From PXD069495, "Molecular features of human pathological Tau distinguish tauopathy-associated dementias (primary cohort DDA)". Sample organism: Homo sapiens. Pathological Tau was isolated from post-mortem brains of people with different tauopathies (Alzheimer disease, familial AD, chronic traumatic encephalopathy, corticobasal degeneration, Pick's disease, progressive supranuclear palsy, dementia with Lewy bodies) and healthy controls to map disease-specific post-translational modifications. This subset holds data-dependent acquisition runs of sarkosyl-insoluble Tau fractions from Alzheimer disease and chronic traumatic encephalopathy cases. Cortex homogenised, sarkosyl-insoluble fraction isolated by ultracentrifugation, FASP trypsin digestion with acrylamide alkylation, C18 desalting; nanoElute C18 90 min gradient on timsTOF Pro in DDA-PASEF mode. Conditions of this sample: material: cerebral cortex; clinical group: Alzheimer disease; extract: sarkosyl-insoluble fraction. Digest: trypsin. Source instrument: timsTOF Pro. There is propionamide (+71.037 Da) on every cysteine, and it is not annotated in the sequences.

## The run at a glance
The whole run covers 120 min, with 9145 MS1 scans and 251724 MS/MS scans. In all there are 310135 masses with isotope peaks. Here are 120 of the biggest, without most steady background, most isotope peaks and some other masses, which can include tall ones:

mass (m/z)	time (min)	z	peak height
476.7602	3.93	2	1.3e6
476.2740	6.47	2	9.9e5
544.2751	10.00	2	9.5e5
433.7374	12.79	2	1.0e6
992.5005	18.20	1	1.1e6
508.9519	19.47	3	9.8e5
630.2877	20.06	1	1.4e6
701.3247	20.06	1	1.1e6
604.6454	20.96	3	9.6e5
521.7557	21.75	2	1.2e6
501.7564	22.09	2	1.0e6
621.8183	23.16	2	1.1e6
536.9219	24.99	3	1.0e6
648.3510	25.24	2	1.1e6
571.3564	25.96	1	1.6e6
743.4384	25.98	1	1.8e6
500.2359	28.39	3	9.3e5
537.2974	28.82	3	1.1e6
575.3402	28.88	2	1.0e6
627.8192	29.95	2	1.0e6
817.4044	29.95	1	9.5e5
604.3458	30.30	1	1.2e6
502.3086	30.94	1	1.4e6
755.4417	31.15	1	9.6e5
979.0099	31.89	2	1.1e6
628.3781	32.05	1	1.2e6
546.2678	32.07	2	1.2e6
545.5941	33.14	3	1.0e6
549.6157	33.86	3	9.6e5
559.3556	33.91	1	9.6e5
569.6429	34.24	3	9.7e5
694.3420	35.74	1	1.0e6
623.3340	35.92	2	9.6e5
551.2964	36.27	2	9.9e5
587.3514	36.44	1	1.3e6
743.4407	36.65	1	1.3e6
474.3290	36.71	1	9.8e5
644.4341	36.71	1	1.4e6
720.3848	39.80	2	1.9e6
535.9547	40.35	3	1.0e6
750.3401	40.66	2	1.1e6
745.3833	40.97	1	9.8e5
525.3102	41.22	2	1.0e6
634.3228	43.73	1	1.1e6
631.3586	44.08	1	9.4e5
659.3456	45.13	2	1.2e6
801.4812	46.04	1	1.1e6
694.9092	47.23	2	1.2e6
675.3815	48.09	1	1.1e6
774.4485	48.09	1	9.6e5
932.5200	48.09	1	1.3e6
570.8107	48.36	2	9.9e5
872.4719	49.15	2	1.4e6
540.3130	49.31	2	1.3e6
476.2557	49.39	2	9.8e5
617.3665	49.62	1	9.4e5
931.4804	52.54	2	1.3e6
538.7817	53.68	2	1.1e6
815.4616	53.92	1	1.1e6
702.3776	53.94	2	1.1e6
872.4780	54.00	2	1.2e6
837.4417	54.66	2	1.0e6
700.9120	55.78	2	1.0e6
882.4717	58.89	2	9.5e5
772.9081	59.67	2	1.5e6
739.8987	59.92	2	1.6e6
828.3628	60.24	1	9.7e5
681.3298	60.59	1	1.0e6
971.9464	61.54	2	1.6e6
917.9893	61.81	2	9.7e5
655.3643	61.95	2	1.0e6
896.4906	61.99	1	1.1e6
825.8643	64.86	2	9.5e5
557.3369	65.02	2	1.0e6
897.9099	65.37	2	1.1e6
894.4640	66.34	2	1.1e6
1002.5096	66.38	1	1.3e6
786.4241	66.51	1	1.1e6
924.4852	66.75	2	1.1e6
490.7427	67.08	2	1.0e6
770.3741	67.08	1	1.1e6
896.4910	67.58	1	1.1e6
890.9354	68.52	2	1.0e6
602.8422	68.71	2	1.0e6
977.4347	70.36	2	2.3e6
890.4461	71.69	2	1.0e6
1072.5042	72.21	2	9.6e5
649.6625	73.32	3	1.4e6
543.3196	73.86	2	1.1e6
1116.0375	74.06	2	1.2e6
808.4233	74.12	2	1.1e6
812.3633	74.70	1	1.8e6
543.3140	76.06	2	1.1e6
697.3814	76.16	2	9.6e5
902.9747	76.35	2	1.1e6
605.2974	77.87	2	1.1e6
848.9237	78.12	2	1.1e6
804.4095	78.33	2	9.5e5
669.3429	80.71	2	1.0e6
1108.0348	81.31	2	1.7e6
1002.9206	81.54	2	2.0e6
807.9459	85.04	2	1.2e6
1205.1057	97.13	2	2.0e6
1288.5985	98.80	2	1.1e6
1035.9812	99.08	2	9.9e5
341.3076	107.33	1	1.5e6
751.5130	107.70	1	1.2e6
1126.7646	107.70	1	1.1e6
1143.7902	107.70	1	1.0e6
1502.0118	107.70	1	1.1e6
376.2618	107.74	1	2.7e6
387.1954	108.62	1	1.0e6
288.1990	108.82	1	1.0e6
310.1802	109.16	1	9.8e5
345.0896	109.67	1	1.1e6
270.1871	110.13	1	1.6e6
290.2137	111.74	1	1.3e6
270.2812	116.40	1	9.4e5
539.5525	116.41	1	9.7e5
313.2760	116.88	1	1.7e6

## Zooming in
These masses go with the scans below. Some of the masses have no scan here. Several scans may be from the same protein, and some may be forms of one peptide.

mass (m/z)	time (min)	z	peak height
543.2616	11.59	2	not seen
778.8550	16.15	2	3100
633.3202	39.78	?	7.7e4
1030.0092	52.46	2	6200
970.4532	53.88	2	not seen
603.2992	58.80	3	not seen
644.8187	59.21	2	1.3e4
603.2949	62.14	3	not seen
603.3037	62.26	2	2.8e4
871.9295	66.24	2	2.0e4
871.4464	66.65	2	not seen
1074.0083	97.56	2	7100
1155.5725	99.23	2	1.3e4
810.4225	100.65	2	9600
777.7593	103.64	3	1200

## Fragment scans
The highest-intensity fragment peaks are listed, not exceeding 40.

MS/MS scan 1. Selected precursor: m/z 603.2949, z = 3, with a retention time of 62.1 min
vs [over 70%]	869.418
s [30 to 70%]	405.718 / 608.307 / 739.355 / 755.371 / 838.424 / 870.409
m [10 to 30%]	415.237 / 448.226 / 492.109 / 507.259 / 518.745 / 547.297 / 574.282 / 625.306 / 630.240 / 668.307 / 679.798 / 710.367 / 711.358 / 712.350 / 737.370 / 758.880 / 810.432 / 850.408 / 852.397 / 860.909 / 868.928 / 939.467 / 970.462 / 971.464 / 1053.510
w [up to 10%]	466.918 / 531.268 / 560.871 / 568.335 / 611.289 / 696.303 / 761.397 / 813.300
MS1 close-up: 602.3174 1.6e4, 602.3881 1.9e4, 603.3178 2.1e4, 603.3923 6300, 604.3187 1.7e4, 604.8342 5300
Rank 1: AGYPHVNVTNFTSSWK
Assignment confidence: 99%
Fragment matches: 869.418 (y7), 608.307 (y5), 755.371 (y6), 838.424 (b8), 739.355 (b7), 939.467 (b9), 507.259 (y4), 547.297 (PHVNV internal), 971.464 (y8 iso1), 970.462 (y8), 758.880 (y13++), 1053.510 (b10), 852.397 (y7-NH3), 711.358 (a7), 868.928 (y15++), 810.432 (a8), 737.370 (y6-H2O), 710.367 (y12++), 625.306 (b6), 518.745 (b10-NH3++)

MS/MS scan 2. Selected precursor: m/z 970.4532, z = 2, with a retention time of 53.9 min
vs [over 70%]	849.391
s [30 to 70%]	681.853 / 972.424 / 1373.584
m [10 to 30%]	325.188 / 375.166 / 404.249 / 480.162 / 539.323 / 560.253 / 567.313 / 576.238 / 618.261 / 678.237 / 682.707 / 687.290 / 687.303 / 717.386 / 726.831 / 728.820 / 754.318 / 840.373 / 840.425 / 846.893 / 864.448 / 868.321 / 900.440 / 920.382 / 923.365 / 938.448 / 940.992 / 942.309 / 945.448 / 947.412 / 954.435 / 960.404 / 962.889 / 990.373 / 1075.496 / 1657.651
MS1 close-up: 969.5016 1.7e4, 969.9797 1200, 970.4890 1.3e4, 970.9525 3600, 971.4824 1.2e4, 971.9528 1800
Rank 1: ELPQVCVGAEGPEGPGCR
Assignment confidence: 90%
Fragment matches: 849.391 (y16++), 972.424 (y9), 1373.584 (y13), 840.425 (b7), 325.188 (PQV internal), 567.313 (b5), 687.303 (y13++), 560.253 (y5), 840.373 (y16-H2O++)

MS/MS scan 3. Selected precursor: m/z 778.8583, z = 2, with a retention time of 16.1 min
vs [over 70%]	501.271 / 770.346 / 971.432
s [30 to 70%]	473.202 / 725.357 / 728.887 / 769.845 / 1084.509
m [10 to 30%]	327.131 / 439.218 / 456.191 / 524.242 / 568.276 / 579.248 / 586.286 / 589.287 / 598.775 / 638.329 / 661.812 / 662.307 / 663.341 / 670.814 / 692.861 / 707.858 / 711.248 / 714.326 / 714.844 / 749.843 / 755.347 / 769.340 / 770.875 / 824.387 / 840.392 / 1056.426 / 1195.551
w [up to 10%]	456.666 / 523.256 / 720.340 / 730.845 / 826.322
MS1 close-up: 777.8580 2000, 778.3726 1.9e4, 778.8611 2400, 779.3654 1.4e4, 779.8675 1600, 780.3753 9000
Rank 1: ESQQLMDSHPEQK
Assignment confidence: 99%
Fragment matches: 501.271 (y4), 770.346 (precursor-NH3++), 971.432 (y8), 725.357 (y6), 1084.509 (y9), 473.202 (b4), 769.845 (precursor-H2O++), 586.286 (b5), 662.307 (y11-NH3++), 327.131 (b3-H2O), 638.329 (y5), 840.392 (y7), 661.812 (y11-H2O++), 1056.426 (b9), 568.276 (b5-H2O), 670.814 (y11++), 714.326 (y12++), 1195.551 (y10-NH3)

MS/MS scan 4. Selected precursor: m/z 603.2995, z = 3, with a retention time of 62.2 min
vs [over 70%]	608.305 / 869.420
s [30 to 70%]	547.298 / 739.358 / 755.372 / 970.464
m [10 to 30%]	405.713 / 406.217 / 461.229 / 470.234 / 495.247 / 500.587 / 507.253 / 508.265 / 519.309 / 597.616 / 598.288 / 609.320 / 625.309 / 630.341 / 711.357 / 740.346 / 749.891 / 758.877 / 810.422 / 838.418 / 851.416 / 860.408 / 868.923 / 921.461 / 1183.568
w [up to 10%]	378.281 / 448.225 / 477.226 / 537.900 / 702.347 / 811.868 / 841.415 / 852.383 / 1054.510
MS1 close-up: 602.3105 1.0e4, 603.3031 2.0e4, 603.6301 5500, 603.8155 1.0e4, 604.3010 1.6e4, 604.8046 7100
Same precursor as scan 1 and at about the same time. Recurring here: that scan's b8, y4, y5, y6, y7, y8, y13++ and y15++.
Rank 1: AGYPHVNVTNFTSSWK
Assignment confidence: 99%
Fragment matches: 608.305 (y5), 869.420 (y7), 755.372 (y6), 970.464 (y8), 739.358 (b7), 547.298 (PHVNV internal), 838.418 (b8), 507.253 (y4), 625.309 (b6), 758.877 (y13++), 860.408 (y15-NH3++), 921.461 (b9-H2O), 1183.568 (y10), 711.357 (a7), 868.923 (y15++), 470.234 (b9++), 810.422 (a8), 851.416 (y7-H2O), 461.229 (b9-H2O++), 597.616 (precursor-NH3+++), 852.383 (y7-NH3), 477.226 (y8-NH3++)

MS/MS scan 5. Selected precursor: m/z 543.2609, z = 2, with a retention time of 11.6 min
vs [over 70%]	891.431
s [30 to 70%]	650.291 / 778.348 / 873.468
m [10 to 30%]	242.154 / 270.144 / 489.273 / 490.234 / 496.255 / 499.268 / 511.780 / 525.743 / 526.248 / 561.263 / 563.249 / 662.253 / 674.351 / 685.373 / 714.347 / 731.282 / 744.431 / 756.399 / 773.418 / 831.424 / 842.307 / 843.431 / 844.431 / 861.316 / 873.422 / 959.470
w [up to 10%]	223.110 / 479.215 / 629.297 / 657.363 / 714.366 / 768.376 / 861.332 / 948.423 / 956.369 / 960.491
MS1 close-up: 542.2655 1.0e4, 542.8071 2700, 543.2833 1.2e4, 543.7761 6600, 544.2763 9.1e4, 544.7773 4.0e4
Rank 1: GHLQSSWDR
Assignment confidence: 99%
Fragment matches: 891.431 (y7), 778.348 (y6), 650.291 (y5), 873.422 (y7-H2O), 563.249 (y4)

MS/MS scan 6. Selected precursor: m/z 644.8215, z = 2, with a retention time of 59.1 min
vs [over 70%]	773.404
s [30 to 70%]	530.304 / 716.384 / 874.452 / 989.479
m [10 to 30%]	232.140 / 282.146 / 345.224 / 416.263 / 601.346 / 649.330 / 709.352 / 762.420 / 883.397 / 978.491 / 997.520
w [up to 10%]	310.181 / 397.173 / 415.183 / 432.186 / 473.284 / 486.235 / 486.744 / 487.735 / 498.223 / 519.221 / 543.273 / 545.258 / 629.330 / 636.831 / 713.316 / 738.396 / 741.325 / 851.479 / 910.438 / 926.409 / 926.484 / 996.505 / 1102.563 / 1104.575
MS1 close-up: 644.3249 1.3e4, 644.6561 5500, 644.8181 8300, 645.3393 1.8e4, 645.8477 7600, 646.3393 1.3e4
Rank 1: EGLDTGWNALGR
Assignment confidence: 99%
Fragment matches: 773.404 (y7), 530.304 (y5), 989.479 (y9), 874.452 (y8), 716.384 (y6), 416.263 (y4), 345.224 (y3), 282.146 (b3-H2O), 232.140 (y2), 498.223 (b5-H2O), 397.173 (b4-H2O), 486.235 (y9-H2O++), 1102.563 (y10), 741.325 (b7-H2O), 415.183 (b4), 543.273 (y10-NH3++)

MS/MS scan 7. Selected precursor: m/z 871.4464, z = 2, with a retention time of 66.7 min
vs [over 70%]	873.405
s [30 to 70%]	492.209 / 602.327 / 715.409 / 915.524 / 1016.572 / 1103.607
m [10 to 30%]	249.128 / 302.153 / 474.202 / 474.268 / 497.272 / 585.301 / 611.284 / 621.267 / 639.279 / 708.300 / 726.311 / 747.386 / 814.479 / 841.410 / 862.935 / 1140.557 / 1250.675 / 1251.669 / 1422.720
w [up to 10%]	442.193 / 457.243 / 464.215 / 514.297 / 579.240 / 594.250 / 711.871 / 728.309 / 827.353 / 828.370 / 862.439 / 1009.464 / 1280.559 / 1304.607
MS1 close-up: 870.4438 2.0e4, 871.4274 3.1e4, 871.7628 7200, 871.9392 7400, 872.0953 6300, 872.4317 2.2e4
Rank 1: FTAGDFSTTVIQNVNK
Assignment confidence: 99%
Fragment matches: 715.409 (y6), 602.327 (y5), 915.524 (y8), 1103.607 (y10), 492.209 (b5), 1016.572 (y9), 814.479 (y7), 1251.669 (y11 iso1), 621.267 (b6-H2O), 747.386 (y14++), 1250.675 (y11), 611.284 (a6), 474.202 (b5-H2O), 639.279 (b6), 474.268 (y4), 708.300 (b7-H2O), 302.153 (b3-H2O), 585.301 (y5-NH3), 726.311 (b7), 862.935 (precursor-NH3++), 1140.557 (b11), 1422.720 (y13), 464.215 (a5), 711.871 (y13++), 862.439 (precursor-H2O++), 827.353 (b8), 457.243 (y4-NH3), 1009.464 (b10-H2O)

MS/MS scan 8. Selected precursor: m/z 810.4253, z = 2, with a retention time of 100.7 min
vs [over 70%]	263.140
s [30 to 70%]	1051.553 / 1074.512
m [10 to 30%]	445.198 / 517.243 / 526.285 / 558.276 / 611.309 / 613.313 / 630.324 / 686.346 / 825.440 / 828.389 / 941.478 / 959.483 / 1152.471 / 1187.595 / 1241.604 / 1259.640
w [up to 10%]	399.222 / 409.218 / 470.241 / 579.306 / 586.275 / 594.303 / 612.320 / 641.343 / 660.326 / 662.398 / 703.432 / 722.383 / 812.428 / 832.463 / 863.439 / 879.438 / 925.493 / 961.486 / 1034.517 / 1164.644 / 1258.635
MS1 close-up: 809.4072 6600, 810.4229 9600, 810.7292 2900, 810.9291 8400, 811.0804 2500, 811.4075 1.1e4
Rank 1: WTQTLSELDLAVPF
Assignment confidence: 99%
Fragment matches: 263.140 (y2), 1074.512 (b9), 1187.595 (b10), 630.324 (b5), 828.389 (b7-H2O), 959.483 (b8), 1241.604 (b11-NH3), 517.243 (b4), 941.478 (b8-H2O), 1258.635 (b11), 612.320 (b5-H2O), 399.222 (DLAV internal)

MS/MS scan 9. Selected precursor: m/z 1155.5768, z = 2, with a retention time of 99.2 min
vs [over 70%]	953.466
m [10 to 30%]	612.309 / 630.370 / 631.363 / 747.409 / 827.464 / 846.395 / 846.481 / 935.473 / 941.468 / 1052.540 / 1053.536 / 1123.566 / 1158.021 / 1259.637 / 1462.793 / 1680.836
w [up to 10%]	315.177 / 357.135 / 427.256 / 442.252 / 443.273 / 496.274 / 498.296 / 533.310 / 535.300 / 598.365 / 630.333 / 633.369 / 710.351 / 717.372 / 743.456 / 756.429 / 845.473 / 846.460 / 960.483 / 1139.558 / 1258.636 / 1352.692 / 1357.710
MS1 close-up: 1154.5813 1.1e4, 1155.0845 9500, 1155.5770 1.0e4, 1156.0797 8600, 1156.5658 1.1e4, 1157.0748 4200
Compared with scan 8, this peptide measures about 690.30 Da heavier. The peaks in common include that scan's b5 and b11. Moved by the same mass: that scan's y2 to 953.466 (y7 here).
Rank 1: WTQTLSELDLAVPFCVNFR
Assignment confidence: 90%
Fragment matches: 953.466 (y7), 1123.566 (y9), 1053.536 (y18-H2O++), 612.309 (b5-H2O), 1052.540 (y8), 941.468 (b8-H2O), 846.395 (b7), 1680.836 (y14), 1259.637 (b11 iso1), 1357.710 (b12), 535.300 (y4), 630.333 (b5), 1258.636 (b11)
Probable second peptide in the scan: VLVDVATFPVYTMGAIPIVCK/2 at m/z 1154.13, with 427.256 (b4), 533.310 (y4), 630.370 (y5), 1462.793 (y13)

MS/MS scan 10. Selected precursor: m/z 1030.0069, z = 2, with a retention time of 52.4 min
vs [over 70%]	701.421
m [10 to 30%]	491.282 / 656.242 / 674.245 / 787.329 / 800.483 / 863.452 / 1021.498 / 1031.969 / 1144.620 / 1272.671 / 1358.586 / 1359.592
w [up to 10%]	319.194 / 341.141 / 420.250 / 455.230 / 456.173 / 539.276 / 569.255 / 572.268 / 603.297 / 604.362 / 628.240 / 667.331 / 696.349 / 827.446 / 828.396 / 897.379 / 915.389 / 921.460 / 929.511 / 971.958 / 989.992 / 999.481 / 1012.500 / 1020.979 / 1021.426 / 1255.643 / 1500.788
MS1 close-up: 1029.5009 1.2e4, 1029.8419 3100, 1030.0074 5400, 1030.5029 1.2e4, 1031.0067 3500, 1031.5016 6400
Rank 1: AM[Oxidation]DPQDLQNTEVPIATTAK
Assignment confidence: 99%
Fragment matches: 701.421 (y7), 863.452 (y16++), 787.329 (b7), 491.282 (y5), 1359.592 (b12 iso1), 1144.620 (y11), 1021.498 (precursor-NH3++), 800.483 (y8), 1272.671 (y12), 674.245 (b6), 656.242 (b6-H2O), 1358.586 (b12), 915.389 (b8), 604.362 (y6), 456.173 (DPQD internal), 420.250 (y4), 897.379 (b8-H2O), 1255.643 (y12-NH3), 1500.788 (y14), 319.194 (y3)

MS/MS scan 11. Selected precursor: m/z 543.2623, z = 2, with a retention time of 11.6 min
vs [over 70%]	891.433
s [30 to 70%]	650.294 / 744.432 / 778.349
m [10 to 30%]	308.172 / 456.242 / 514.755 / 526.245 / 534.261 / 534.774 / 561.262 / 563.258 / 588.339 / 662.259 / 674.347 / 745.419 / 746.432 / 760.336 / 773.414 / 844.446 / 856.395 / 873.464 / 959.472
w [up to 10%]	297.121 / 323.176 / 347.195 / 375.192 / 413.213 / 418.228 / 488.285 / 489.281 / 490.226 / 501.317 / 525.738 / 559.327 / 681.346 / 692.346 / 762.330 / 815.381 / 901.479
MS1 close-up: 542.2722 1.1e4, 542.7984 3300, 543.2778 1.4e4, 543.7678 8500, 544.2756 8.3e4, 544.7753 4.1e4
Same precursor as scan 5 and at about the same time. Shared peaks include scan 5's y4, y5, y6 and y7.
Rank 1: GHLQSSWDR
Assignment confidence: 99%
Fragment matches: 891.433 (y7), 778.349 (y6), 650.294 (y5), 514.755 (y8++), 308.172 (b3), 563.258 (y4), 760.336 (y6-H2O), 534.261 (precursor-H2O++)

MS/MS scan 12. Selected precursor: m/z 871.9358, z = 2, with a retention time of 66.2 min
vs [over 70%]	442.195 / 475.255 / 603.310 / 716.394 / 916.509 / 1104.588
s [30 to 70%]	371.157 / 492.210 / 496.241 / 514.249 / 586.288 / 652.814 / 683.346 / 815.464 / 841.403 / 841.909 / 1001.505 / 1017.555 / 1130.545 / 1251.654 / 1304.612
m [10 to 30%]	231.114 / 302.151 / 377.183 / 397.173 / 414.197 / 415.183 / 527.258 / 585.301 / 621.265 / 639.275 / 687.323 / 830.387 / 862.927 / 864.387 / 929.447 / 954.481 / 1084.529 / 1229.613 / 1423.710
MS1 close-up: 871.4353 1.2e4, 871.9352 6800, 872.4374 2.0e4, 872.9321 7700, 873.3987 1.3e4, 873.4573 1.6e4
Compared with scan 7, the neutral mass is about 0.98 Da heavier. The peaks in common include that scan's b5 and b6. Shifted by that mass: scan 7's y4 to 475.255, y5 to 603.310, y6 to 716.394, y7 to 815.464, y8 to 916.509.
Rank 1: FTAGDFSTTVIQNVN[Deamidated]K
Assignment confidence: 70%
Could also be: FTAGDFSTTVIQN[Deamidated]VNK (25%)
Positional isomers that this scan does not fully resolve.
Fragment matches (best match): 475.255 (y4), 916.509 (y8), 716.394 (y6), 603.310 (y5), 1104.588 (y10), 1017.555 (y9), 815.464 (y7), 1251.654 (y11), 586.288 (y5-NH3), 492.210 (b5), 639.275 (b6), 862.927 (precursor-H2O++), 1423.710 (y13), 231.114 (b2-H2O), 621.265 (b6-H2O), 377.183 (b4), 302.151 (b3-H2O)

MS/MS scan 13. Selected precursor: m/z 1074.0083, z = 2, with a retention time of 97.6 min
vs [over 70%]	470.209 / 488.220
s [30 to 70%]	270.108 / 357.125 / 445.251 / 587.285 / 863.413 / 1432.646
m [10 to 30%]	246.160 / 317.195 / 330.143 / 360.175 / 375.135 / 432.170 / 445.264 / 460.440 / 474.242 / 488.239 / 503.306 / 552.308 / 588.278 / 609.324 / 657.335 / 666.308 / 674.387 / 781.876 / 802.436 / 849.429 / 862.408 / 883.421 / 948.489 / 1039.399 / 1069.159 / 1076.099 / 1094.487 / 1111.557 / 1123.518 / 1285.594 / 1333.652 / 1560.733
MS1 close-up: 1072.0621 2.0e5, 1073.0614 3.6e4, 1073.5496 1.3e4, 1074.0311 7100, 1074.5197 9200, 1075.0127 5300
Rank 1: [Acetyl]-ACSIVQFCYFQDLQAAR
Assignment confidence: 99%
Fragment matches: 488.220 (b4), 470.209 (b4-H2O), 1432.646 (y11), 587.285 (b5), 445.251 (y4), 357.125 (b3-H2O), 948.489 (y8), 862.408 (b7), 1111.557 (y9), 375.135 (b3), 1285.594 (y10), 1560.733 (y12), 474.242 (CSIV internal), 246.160 (y2), 317.195 (y3)

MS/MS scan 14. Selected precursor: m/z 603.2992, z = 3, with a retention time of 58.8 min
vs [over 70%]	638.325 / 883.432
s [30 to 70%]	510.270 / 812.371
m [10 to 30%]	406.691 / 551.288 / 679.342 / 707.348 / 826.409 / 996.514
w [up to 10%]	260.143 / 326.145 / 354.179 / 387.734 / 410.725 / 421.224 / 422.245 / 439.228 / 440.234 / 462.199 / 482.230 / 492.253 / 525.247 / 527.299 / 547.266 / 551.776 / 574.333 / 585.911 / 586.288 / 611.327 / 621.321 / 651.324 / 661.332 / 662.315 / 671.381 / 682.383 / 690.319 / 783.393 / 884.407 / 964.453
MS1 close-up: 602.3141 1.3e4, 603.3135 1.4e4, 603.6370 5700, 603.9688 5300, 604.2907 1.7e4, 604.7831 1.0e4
Rank 1: SHTLAQCLGFQEFQK
Assignment confidence: 99%
Fragment matches: 883.432 (y7), 638.325 (b6), 510.270 (b5), 812.371 (b7), 679.342 (y5), 826.409 (y6), 996.514 (y8), 406.691 (b7++), 551.288 (y4), 662.315 (y5-NH3), 462.199 (GFQE internal), 326.145 (b3), 421.224 (b4-H2O), 422.245 (y3), 661.332 (y5-H2O), 492.253 (b5-H2O), 964.453 (b9-H2O), 783.393 (y13-H2O++), 439.228 (b4)

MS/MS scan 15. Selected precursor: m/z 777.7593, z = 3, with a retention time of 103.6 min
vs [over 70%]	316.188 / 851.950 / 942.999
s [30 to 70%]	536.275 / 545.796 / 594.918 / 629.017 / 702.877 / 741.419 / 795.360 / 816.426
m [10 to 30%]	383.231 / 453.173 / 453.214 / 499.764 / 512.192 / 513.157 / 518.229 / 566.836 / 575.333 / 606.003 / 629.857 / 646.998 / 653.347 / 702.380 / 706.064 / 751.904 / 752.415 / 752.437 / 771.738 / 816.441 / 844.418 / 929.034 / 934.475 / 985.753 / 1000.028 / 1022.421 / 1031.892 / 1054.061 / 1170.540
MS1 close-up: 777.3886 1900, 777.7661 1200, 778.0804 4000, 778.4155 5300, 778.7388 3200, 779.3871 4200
Rank 1: HGQYGLALHLIEAVEAISLPSL
Assignment confidence: 90%
Fragment matches: 316.188 (y3), 942.999 (b18-H2O++), 851.950 (b16++), 816.426 (b15++), 545.796 (b10++), 1000.028 (b19-NH3++), 751.904 (b14++), 702.380 (b13++)

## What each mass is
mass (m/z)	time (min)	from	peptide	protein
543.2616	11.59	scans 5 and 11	GHLQSSWDR	SPTB
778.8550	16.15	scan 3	ESQQLMDSHPEQK	SPTB
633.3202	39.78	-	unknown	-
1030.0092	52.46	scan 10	AM[Oxidation]DPQDLQNTEVPIATTAK	RAB3GAP2
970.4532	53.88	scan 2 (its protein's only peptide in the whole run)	ELPQVCVGAEGPEGPGCR	MAP4K2 (rests on one peptide)
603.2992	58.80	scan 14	SHTLAQCLGFQEFQK	SPTB
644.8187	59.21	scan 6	EGLDTGWNALGR	SPTB
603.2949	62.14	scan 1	AGYPHVNVTNFTSSWK	SPTB
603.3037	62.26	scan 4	AGYPHVNVTNFTSSWK	SPTB
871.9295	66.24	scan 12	FTAGDFSTTVIQNVN[Deamidated]K (site uncertain)	ATP6V1D
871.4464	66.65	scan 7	FTAGDFSTTVIQNVNK	ATP6V1D
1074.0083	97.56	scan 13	[Acetyl]-ACSIVQFCYFQDLQAAR	RAB3GAP2
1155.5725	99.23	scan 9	WTQTLSELDLAVPFCVNFR	NUDC
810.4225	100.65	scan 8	WTQTLSELDLAVPF	NUDC
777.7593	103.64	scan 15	HGQYGLALHLIEAVEAISLPSL	RAB3GAP2

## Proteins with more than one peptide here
- Scans 1, 3, 4, 5, 6, 11 and 14: 5 peptides of Spectrin beta chain, erythrocytic (SPTB, P11277). These scans cover residues 188-203, 1017-1029, 1144-1155, 1161-1175 and 1560-1568 of its 2137 residues.
- Scans 8 and 9: 2 peptides of Nuclear migration protein nudC (NUDC, Q9Y266). These scans cover residues 174-192 of its 331 residues.
- Scans 10, 13 and 15: 3 peptides of Rab3 GTPase-activating protein non-catalytic subunit (RAB3GAP2, Q9H2M9). These scans cover residues 2-18, 1341-1359 and 1372-1393 of its 1393 residues.